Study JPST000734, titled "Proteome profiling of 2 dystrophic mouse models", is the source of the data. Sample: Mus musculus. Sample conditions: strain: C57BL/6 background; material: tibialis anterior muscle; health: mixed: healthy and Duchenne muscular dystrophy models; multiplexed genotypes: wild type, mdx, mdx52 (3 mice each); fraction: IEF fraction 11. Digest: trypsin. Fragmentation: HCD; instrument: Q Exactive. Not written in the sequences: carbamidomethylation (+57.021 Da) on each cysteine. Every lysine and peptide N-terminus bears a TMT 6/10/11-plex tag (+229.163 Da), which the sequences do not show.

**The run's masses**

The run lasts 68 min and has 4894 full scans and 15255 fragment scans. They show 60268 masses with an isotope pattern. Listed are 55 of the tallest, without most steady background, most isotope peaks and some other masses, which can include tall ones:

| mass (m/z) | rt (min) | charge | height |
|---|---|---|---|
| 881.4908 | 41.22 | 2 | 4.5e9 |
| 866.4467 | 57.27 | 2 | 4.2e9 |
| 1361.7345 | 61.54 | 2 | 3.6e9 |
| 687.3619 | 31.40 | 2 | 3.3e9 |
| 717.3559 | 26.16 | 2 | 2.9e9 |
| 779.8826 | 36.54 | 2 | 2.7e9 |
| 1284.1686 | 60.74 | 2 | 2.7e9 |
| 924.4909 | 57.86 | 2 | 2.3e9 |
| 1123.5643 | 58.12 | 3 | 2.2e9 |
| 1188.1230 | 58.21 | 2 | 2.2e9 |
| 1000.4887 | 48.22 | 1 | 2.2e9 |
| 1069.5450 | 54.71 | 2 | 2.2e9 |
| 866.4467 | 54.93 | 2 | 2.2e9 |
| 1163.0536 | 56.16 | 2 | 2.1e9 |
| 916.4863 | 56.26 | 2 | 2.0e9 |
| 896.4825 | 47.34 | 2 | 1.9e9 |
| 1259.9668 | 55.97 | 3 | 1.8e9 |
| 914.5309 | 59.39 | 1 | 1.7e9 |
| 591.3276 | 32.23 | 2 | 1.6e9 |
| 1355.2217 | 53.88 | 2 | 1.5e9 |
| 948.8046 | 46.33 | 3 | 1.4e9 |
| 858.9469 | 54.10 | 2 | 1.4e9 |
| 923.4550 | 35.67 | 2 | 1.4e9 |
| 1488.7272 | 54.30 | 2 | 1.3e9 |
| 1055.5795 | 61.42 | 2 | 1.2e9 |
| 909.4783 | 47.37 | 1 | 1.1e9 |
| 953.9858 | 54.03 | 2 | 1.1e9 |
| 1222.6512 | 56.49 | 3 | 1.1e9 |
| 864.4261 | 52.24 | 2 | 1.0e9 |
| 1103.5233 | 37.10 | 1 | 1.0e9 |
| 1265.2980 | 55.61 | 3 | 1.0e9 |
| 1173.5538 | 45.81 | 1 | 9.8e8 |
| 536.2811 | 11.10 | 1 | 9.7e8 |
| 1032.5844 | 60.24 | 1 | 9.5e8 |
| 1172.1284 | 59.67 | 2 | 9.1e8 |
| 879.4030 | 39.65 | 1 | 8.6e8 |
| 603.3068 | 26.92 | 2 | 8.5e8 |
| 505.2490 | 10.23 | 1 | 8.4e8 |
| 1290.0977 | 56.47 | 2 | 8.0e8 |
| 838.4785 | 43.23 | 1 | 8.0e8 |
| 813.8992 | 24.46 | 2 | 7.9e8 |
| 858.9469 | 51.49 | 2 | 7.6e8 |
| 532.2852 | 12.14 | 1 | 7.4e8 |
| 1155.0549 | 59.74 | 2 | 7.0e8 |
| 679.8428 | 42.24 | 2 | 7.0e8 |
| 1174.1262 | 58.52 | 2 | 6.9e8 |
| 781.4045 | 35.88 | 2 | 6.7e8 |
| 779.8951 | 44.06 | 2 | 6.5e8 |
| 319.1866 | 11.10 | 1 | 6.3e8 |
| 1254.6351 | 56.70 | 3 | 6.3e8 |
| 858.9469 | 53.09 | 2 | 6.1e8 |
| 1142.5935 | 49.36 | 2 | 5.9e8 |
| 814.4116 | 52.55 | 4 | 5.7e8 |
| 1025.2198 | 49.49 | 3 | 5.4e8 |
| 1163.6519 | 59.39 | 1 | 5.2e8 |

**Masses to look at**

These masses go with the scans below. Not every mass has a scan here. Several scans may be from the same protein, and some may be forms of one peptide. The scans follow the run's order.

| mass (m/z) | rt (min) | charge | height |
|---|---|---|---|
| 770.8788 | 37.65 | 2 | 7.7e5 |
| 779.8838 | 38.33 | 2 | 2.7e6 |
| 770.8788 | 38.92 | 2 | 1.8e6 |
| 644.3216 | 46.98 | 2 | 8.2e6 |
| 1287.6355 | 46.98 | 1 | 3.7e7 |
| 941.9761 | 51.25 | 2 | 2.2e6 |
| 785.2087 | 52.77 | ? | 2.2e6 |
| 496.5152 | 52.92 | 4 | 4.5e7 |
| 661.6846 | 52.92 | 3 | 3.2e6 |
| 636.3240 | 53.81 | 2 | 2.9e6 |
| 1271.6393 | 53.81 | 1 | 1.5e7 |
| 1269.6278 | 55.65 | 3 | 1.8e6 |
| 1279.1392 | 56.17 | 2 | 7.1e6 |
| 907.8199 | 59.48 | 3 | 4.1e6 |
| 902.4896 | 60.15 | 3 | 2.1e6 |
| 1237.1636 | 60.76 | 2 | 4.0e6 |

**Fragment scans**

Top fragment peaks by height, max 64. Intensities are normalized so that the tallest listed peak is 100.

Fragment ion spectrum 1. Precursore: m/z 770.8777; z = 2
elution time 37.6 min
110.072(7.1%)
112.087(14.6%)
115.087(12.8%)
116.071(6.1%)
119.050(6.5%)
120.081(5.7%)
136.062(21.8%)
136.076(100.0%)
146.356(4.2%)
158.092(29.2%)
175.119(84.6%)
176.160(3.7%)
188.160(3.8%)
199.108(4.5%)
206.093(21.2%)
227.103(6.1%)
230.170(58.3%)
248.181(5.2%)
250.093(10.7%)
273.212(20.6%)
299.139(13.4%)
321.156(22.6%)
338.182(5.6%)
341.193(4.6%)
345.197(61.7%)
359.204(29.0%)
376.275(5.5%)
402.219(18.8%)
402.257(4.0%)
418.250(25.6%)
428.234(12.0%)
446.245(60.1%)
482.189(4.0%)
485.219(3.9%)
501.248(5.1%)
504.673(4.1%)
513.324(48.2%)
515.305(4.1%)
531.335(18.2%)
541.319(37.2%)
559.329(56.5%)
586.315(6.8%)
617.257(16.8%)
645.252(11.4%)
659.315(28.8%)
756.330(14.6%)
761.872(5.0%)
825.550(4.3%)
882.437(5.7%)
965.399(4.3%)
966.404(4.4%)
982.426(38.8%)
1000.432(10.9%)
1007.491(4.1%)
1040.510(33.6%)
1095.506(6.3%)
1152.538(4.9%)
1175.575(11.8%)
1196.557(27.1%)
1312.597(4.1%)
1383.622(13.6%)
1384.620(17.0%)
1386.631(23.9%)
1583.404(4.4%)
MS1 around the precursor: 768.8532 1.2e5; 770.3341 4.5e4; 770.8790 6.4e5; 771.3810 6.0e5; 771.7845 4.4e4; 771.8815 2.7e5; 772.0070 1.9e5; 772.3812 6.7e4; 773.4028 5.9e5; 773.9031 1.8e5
Leading candidate: DTLPED[Dehydrated]TGYYR [90%]
Matched peaks: 175.119: y1, 338.182: y2, 501.248: y3, 659.315: y5, 756.330: y6, 982.426: y8, 1095.506: y9, 1196.557: y10, 345.197: b1, 446.245: b2, 559.329: b3, 882.437: b6, 1040.510: b8, 158.092: y1-NH3, 321.156: y2-NH3, 965.399: y8-NH3, 428.234: b2-H2O, 541.319: b3-H2O, 418.250: a2, 531.335: a3, 761.872: prec-H2O++, 199.108: int PE-CO, 227.103: int PE, 482.189: int PED[Dehydrated]TG, 645.252: int PED[Dehydrated]TGY, 112.087: imm(R-NH3), 136.076: imm(Y), 230.170: whole tag, 966.404: y8-NH3 isotope

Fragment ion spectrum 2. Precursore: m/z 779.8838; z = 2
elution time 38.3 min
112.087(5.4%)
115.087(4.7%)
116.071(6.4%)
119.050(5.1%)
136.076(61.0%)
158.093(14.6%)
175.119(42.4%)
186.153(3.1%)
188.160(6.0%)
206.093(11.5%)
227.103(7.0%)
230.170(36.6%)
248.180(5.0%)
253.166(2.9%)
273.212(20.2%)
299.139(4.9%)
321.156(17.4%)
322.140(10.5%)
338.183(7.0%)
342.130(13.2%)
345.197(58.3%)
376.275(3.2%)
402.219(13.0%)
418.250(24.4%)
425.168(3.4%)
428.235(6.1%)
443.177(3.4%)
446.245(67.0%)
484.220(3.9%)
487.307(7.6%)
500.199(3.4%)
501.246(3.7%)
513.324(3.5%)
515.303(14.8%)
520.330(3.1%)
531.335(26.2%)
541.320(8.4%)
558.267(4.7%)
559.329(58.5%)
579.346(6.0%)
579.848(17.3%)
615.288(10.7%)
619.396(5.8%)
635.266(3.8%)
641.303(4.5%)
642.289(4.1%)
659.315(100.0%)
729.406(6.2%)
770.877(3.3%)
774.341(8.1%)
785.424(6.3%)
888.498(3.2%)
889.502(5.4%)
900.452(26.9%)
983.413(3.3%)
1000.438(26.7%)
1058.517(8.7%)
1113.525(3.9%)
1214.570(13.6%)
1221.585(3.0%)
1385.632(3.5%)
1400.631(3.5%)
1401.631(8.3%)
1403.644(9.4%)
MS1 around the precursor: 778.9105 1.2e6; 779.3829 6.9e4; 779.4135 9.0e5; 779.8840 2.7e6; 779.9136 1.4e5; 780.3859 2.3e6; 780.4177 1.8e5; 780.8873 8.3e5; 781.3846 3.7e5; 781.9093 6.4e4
Compared with scan 1, the neutral mass is about 18.01 Da heavier. The peaks in common include scan 1's b1, b2, b3, y1, y2, y3 and y5. Shifted by that mass: that scan's b6 to 900.452, b8 to 1058.517, y6 to 774.341, y8 to 1000.438, y9 to 1113.525.
Leading candidate: DTLPEDTGYYR [99%]
Matched peaks: 175.119: y1, 338.183: y2, 501.246: y3, 558.267: y4, 659.315: y5, 774.341: y6, 1000.438: y8, 1113.525: y9, 1214.570: y10, 345.197: b1, 446.245: b2, 559.329: b3, 785.424: b5, 900.452: b6, 1058.517: b8, 1221.585: b9, 158.093: y1-NH3, 321.156: y2-NH3, 484.220: y3-NH3, 641.303: y5-H2O, 642.289: y5-NH3, 983.413: y8-NH3, 428.235: b2-H2O, 541.320: b3-H2O, 418.250: a2, 531.335: a3, 770.877: prec-H2O++, 227.103: int PE, 322.140: int TGY, 342.130: int PED, 443.177: int PEDT, 500.199: int PEDTG, 112.087: imm(R-NH3), 136.076: imm(Y), 230.170: whole tag

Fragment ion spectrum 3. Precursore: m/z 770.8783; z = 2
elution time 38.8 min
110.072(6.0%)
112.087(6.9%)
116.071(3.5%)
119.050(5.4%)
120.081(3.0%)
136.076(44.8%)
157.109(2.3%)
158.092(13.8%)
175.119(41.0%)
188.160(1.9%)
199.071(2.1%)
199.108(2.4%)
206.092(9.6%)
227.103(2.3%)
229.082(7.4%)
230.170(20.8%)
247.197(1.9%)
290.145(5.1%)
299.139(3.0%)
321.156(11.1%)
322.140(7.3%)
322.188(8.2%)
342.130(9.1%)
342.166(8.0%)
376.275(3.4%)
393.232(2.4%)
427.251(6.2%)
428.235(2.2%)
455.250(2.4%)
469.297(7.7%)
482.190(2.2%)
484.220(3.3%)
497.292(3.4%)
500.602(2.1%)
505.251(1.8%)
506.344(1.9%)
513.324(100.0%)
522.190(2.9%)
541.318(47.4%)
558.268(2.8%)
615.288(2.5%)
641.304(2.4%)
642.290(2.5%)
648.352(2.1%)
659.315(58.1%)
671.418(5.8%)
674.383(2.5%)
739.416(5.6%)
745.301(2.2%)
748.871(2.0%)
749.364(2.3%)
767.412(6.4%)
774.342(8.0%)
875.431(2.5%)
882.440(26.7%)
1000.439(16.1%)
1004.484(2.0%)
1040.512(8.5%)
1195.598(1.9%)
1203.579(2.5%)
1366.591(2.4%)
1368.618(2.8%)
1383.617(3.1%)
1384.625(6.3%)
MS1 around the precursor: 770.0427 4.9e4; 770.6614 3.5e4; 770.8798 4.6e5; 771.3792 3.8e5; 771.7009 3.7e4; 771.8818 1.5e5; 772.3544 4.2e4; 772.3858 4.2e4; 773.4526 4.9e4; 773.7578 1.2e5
Same precursor as scan 1. A modification may sit on another residue here, which would move the fragments between the two sites. Recurring here: that scan's b6, b8, y1 and y5.
Leading candidate: D[Dehydrated]TLPEDTGYYR [80%]; else DT[Dehydrated]LPEDTGYYR [10%]
The fragments leave the site open.
Matched peaks (best match): 175.119: y1, 558.268: y4, 659.315: y5, 774.342: y6, 1000.439: y8, 428.235: b2, 541.318: b3, 767.412: b5, 882.440: b6, 1040.512: b8, 1203.579: b9, 157.109: y1-H2O, 158.092: y1-NH3, 321.156: y2-NH3, 484.220: y3-NH3, 641.304: y5-H2O, 642.290: y5-NH3, 513.324: a3, 739.416: a5, 199.108: int PE-CO, 227.103: int PE, 322.140: int TGY, 342.130: int PED, 112.087: imm(R-NH3), 136.076: imm(Y), 230.170: whole tag

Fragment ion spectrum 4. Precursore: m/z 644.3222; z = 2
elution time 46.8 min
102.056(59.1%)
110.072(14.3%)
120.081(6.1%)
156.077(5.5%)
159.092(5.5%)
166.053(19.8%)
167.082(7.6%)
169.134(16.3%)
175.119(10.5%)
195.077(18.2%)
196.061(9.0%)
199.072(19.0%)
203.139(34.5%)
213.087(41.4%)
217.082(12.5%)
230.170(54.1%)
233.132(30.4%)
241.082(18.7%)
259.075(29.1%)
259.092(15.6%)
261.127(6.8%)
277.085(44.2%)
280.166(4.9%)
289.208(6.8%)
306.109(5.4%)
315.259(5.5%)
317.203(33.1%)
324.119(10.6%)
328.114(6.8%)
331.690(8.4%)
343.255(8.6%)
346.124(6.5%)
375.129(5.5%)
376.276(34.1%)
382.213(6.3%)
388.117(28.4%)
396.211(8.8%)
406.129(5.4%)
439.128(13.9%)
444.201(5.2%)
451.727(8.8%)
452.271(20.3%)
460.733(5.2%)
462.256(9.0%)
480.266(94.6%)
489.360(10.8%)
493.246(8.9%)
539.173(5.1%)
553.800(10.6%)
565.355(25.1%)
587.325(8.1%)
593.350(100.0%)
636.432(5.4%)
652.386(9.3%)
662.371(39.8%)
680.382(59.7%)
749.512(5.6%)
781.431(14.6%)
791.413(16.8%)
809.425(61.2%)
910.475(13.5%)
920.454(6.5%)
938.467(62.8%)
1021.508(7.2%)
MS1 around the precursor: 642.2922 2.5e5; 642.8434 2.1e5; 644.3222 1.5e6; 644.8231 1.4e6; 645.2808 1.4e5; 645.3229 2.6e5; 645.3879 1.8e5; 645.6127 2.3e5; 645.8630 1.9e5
Leading candidate: SYLSEEM[Oxidation]IA [99%]
Matched peaks: 203.139: y2, 317.203: b1, 480.266: b2, 593.350: b3, 680.382: b4, 809.425: b5, 938.467: b6, 462.256: b2-H2O, 662.371: b4-H2O, 791.413: b5-H2O, 920.454: b6-H2O, 1021.508: b7-CH4SO, 289.208: a1, 452.271: a2, 565.355: a3, 652.386: a4, 781.431: a5, 910.475: a6, 199.072: int SE-H2O, 217.082: int SE, 233.132: int M[Oxidation]I-CO, 241.082: int EE-H2O, 259.075: int EM[Oxidation]-H2O, 259.092: int EE, 261.127: int M[Oxidation]I, 277.085: int EM[Oxidation], 328.114: int SEE-H2O, 346.124: int SEE, 388.117: int EEM[Oxidation]-H2O, 406.129: int EEM[Oxidation], 102.056: imm(E), 230.170: whole tag

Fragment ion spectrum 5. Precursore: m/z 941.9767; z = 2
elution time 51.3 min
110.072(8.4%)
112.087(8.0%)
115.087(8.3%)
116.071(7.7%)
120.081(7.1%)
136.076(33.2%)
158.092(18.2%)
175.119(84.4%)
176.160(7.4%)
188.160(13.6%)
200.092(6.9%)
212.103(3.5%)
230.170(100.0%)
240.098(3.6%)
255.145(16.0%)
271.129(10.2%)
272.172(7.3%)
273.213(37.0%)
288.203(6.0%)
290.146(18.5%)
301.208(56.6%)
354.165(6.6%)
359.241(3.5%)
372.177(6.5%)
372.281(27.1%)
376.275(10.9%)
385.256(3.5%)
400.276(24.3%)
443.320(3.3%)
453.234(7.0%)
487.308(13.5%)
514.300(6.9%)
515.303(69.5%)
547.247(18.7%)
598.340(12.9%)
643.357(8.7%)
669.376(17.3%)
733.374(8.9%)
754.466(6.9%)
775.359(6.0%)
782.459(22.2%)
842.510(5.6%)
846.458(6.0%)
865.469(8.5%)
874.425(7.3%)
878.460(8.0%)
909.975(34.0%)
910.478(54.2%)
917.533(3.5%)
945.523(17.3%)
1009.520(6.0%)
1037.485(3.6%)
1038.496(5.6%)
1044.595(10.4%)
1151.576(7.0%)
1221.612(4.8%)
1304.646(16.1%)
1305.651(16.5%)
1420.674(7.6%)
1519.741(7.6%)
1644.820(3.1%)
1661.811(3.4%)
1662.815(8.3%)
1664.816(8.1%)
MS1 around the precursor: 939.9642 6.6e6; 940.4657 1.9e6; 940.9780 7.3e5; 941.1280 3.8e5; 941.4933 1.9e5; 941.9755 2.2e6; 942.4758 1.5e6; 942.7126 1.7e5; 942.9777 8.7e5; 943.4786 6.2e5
Leading candidate: AVDM[Oxidation]ALYVVEQEDR [99%]
Matched peaks: 175.119: y1, 290.146: y2, 547.247: y4, 775.359: y6, 874.425: y7, 1037.485: y8, 1221.612: y10, 301.208: b1, 400.276: b2, 515.303: b3, 733.374: b5, 846.458: b6, 1009.520: b7, 158.092: y1-NH3, 1304.646: y11-CH4SO, 598.340: b4-CH4SO, 669.376: b5-CH4SO, 782.459: b6-CH4SO, 945.523: b7-CH4SO, 1044.595: b8-CH4SO, 273.213: a1, 372.281: a2, 487.308: a3, 909.975: prec-CH4SO++, 112.087: imm(R-NH3), 136.076: imm(Y), 230.170: whole tag, 910.478: prec-CH4SO++ isotope, 1305.651: y11-CH4SO isotope

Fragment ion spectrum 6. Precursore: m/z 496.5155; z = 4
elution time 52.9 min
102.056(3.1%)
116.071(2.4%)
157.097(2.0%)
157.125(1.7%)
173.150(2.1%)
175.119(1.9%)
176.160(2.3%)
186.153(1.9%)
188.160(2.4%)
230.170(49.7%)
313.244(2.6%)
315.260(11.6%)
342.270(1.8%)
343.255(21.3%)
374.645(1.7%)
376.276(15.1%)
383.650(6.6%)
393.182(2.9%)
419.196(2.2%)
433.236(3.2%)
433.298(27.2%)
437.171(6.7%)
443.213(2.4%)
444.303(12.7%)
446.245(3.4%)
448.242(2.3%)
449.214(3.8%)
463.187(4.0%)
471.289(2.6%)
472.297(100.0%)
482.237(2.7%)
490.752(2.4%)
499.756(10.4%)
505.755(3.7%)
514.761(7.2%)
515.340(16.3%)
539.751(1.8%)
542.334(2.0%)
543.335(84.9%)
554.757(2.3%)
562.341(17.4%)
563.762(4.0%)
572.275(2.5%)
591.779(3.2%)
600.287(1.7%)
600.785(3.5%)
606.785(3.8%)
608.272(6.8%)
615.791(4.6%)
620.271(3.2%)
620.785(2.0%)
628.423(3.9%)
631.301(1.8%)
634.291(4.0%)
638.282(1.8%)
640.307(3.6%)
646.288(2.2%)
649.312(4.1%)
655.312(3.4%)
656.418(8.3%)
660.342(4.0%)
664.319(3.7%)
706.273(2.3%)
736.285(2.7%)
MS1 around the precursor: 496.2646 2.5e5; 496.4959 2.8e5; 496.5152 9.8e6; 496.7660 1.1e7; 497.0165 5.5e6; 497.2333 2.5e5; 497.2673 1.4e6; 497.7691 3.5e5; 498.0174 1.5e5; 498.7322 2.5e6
Leading candidate: IEALPSDISIDEGK with a calcium ion in place of two protons (+37.947 Da); the site is not settled [90%]
Matched peaks: 376.276: y1, 433.298: y2, 600.287: y3, 514.761: y7++, 572.275: y8++, 615.791: y9++, 664.319: y10++, 343.255: b1, 472.297: b2, 543.335: b3, 656.418: b4, 449.214: y6-H2O++, 505.755: y7-H2O++, 563.762: y8-NH3++, 606.785: y9-H2O++, 655.312: y10-H2O++, 315.260: a1, 444.303: a2, 515.340: a3, 628.423: a4, 102.056: imm(E), 230.170: whole tag

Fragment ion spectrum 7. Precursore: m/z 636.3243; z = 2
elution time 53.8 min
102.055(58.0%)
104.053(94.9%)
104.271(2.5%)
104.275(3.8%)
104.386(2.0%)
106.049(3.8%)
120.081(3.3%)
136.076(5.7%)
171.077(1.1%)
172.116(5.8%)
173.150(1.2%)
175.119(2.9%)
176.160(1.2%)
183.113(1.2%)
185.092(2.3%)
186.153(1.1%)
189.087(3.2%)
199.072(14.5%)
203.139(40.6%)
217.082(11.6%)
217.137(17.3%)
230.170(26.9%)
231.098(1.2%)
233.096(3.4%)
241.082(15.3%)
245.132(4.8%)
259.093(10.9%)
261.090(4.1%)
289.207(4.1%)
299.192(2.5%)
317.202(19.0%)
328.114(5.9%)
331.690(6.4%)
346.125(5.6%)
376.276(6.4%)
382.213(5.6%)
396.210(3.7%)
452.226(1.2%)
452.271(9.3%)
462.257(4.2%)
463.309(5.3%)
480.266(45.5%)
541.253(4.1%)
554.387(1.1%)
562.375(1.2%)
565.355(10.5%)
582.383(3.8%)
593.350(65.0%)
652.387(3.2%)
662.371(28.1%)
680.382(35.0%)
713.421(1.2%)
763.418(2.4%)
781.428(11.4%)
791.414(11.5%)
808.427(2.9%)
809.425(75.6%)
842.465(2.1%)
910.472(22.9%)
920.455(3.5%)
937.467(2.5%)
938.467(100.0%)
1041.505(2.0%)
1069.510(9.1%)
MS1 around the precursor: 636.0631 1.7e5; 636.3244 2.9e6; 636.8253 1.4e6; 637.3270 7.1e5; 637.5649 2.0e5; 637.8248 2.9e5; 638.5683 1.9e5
Relative to scan 4, the neutral mass is about 16.00 Da lighter. Recurring here: scan 4's b1, b2, b3, b4, b5, b6 and y2.
Leading candidate: SYLSEEMIA [99%]
Matched peaks: 203.139: y2, 317.202: b1, 480.266: b2, 593.350: b3, 680.382: b4, 809.425: b5, 938.467: b6, 1069.510: b7, 462.257: b2-H2O, 662.371: b4-H2O, 791.414: b5-H2O, 920.455: b6-H2O, 289.207: a1, 452.271: a2, 565.355: a3, 652.387: a4, 781.428: a5, 910.472: a6, 189.087: int SE-CO, 199.072: int SE-H2O, 217.082: int SE, 217.137: int MI-CO, 231.098: int EE-CO, 233.096: int EM-CO, 241.082: int EE-H2O, 245.132: int MI, 259.093: int EE, 261.090: int EM, 328.114: int SEE-H2O, 346.125: int SEE, 102.055: imm(E), 104.053: imm(M), 136.076: imm(Y), 230.170: whole tag

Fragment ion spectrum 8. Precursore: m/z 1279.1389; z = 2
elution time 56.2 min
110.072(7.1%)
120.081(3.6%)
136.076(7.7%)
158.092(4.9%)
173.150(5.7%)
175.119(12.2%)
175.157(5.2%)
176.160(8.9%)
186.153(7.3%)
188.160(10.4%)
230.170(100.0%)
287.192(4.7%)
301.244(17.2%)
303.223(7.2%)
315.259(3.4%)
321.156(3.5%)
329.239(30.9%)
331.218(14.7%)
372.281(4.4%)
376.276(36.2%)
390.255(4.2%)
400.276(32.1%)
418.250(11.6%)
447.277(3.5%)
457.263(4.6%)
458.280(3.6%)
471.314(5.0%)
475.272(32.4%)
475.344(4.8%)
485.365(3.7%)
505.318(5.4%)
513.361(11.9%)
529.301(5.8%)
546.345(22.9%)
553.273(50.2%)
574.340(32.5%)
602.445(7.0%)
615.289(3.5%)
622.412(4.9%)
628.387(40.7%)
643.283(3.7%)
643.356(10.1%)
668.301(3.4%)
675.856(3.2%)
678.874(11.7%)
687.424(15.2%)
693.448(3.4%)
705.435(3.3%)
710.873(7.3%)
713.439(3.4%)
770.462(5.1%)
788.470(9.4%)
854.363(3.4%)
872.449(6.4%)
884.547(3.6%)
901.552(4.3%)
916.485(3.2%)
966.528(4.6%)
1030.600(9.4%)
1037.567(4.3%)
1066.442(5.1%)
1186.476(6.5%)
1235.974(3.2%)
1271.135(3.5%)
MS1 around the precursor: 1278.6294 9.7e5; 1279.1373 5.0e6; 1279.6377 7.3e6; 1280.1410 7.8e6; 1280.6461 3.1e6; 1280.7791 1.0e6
Leading candidate: TSGVLTLEILDCQTEDGGTYR [99%]
Matched peaks: 175.119: y1, 553.273: y5, 668.301: y6, 1186.476: y10, 331.218: b1, 418.250: b2, 475.272: b3, 574.340: b4, 687.424: b5, 788.470: b6, 901.552: b7, 1030.600: b8, 158.092: y1-NH3, 321.156: y2-NH3, 457.263: b3-H2O, 770.462: b6-H2O, 303.223: a1, 390.255: a2, 447.277: a3, 546.345: a4, 136.076: imm(Y), 230.170: whole tag

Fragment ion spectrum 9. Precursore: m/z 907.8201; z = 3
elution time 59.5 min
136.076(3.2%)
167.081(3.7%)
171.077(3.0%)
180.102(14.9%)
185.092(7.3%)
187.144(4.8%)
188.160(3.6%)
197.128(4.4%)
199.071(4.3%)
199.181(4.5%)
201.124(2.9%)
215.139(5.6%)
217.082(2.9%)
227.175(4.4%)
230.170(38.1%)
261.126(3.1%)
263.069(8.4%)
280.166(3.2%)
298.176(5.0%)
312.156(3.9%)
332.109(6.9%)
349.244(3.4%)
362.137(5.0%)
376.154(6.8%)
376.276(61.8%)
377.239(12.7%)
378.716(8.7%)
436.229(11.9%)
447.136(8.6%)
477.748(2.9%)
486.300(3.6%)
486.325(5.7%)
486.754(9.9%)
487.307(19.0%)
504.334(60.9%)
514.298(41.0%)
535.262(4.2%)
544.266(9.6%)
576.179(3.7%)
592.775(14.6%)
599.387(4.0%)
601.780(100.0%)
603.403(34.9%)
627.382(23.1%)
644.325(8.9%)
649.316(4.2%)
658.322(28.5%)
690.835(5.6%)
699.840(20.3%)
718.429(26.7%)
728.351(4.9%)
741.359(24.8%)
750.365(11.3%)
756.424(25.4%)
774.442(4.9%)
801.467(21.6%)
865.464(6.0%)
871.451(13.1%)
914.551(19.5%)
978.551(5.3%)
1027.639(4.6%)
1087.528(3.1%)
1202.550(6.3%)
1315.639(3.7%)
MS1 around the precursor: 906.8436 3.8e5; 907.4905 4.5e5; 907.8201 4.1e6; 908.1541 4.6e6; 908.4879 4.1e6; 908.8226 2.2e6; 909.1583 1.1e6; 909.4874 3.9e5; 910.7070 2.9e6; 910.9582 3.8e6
Leading candidate: FHIEN[Deamidated]TDDLTTLIIM[Oxidation]DVQK [99%]
Matched peaks: 376.276: y1, 504.334: y2, 603.403: y3, 718.429: y4, 865.464: y5, 978.551: y6, 377.239: b1, 514.298: b2, 627.382: b3, 756.424: b4, 378.716: b4++, 871.451: b5, 436.229: b5++, 486.754: b6++, 1087.528: b7, 544.266: b7++, 1202.550: b8, 601.780: b8++, 1315.639: b9, 658.322: b9++, 486.325: y2-H2O, 487.307: y2-NH3, 801.467: y5-CH4SO, 914.551: y6-CH4SO, 1027.639: y7-CH4SO, 477.748: b6-H2O++, 535.262: b7-H2O++, 592.775: b8-H2O++, 649.316: b9-H2O++, 699.840: b10-H2O++, 750.365: b11-H2O++, 349.244: a1, 486.300: a2, 599.387: a3, 187.144: int LT-CO, 197.128: int LT-H2O, 199.071: int N[Deamidated]T-H2O, 199.181: int LI-CO, 215.139: int LT, 217.082: int N[Deamidated]T, 227.175: int LI, 261.126: int IM[Oxidation], 263.069: int M[Oxidation]D, 332.109: int N[Deamidated]TD, 362.137: int M[Oxidation]DV, 376.154: int IM[Oxidation]D, 447.136: int N[Deamidated]TDD, 230.170: whole tag

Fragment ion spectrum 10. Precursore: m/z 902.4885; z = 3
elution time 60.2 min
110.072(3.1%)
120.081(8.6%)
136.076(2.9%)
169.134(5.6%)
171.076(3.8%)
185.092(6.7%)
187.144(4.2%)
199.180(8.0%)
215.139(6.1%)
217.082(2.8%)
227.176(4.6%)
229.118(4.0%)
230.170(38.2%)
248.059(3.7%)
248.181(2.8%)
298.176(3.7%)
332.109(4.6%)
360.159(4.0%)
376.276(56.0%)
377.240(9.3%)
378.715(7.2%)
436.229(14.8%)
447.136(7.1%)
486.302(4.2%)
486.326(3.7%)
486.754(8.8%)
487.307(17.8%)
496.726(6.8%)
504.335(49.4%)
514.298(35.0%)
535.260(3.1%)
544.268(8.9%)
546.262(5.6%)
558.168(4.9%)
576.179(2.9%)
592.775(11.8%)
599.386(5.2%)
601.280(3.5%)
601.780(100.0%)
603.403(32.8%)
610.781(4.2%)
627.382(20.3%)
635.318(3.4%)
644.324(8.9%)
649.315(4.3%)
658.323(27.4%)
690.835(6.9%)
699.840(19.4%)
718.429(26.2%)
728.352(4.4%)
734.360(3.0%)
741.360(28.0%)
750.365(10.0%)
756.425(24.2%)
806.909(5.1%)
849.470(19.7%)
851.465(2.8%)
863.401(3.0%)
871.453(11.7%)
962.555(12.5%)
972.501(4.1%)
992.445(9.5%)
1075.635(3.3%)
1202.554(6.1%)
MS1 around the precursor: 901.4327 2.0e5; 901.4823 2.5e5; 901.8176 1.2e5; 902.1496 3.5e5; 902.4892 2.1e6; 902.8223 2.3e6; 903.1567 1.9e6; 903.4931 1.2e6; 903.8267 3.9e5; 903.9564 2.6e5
Relative to scan 9, this peptide measures about 15.99 Da lighter. The peaks in common include scan 9's b7++, b8, b8++, b9++, y1, y2, y3 and y4. Moved by the same mass: that scan's y5 to 849.470, y6 to 962.555.
Leading candidate: FHIEN[Deamidated]TDDLTTLIIMDVQK [99%]
Matched peaks: 376.276: y1, 504.335: y2, 603.403: y3, 718.429: y4, 849.470: y5, 962.555: y6, 1075.635: y7, 377.240: b1, 514.298: b2, 627.382: b3, 756.425: b4, 378.715: b4++, 871.453: b5, 436.229: b5++, 972.501: b6, 486.754: b6++, 544.268: b7++, 1202.554: b8, 601.780: b8++, 658.323: b9++, 486.326: y2-H2O, 487.307: y2-NH3, 535.260: b7-H2O++, 592.775: b8-H2O++, 649.315: b9-H2O++, 699.840: b10-H2O++, 750.365: b11-H2O++, 806.909: b12-H2O++, 486.302: a2, 599.386: a3, 187.144: int LT-CO, 199.180: int LI-CO, 215.139: int LT, 217.082: int N[Deamidated]T, 227.176: int LI, 229.118: int DL, 332.109: int N[Deamidated]TD, 360.159: int IMD, 447.136: int N[Deamidated]TDD, 110.072: imm(H), 120.081: imm(F), 230.170: whole tag

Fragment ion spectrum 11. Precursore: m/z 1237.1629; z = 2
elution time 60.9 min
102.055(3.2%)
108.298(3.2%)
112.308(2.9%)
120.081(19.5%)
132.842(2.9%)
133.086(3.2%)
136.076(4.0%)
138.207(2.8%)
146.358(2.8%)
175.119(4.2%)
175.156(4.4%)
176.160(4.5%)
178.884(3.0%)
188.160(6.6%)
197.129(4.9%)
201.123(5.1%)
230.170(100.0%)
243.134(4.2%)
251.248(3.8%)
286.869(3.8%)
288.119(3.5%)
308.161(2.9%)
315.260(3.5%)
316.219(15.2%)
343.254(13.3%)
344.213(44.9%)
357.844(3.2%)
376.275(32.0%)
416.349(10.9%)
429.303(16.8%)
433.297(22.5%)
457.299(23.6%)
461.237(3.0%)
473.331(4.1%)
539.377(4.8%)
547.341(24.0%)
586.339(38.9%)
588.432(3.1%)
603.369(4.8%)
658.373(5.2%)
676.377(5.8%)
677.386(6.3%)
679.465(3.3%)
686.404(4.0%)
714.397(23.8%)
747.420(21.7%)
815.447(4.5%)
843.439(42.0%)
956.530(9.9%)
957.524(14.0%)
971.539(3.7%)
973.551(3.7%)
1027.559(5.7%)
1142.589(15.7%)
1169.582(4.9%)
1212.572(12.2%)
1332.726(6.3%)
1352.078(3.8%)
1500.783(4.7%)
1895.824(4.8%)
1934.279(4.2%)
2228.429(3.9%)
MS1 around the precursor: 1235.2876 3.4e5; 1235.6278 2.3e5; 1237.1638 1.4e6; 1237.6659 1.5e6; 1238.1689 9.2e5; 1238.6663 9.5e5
Leading candidate: NLEQEIADLTEQIAENGK [99%]
Matched peaks: 376.275: y1, 433.297: y2, 547.341: y3, 676.377: y4, 747.420: y5, 344.213: b1, 457.299: b2, 586.339: b3, 714.397: b4, 843.439: b5, 956.530: b6, 1027.559: b7, 1142.589: b8, 658.373: y4-H2O, 971.539: y7-NH3, 1500.783: y12-NH3, 316.219: a1, 429.303: a2, 686.404: a4, 815.447: a5, 243.134: int LE, 102.055: imm(E), 230.170: whole tag

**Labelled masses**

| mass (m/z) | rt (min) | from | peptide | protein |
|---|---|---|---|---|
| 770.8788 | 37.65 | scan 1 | DTLPED[Dehydrated]TGYYR | Ttn |
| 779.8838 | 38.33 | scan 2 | DTLPEDTGYYR | Ttn |
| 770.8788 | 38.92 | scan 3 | D[Dehydrated]TLPEDTGYYR (site uncertain) | Ttn |
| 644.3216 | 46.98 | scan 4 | SYLSEEM[Oxidation]IA | Tnnc2 |
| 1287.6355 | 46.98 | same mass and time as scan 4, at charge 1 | SYLSEEM[Oxidation]IA | Tnnc2 |
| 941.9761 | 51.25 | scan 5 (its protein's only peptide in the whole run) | AVDM[Oxidation]ALYVVEQEDR | Acp6 (rests on one peptide) |
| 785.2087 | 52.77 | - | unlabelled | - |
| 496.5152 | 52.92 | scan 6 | IEALPSDISIDEGK plus a calcium ion in place of two protons (+37.947 Da), site not determined | Ttn |
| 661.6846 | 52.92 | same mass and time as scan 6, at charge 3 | IEALPSDISIDEGK, carrying a calcium ion in place of two protons (+37.947 Da) at an undetermined site | Ttn |
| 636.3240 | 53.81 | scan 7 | SYLSEEMIA | Tnnc2 |
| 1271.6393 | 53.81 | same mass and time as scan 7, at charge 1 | SYLSEEMIA | Tnnc2 |
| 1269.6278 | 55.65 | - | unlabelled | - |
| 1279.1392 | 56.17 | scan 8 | TSGVLTLEILDCQTEDGGTYR | Ttn |
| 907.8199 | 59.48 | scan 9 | FHIEN[Deamidated]TDDLTTLIIM[Oxidation]DVQK | Ttn |
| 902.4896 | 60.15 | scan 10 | FHIEN[Deamidated]TDDLTTLIIMDVQK | Ttn |
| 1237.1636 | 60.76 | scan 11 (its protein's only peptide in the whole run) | NLEQEIADLTEQIAENGK | Myh3 (rests on one peptide) |

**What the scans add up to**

- Scans 1, 2, 3, 6, 8, 9 and 10: 4 peptides of Titin (Ttn, A2ASS6). These scans cover residues 33645-33655, 34214-34234, 35120-35133 and 35167-35185 of its 35213 residues.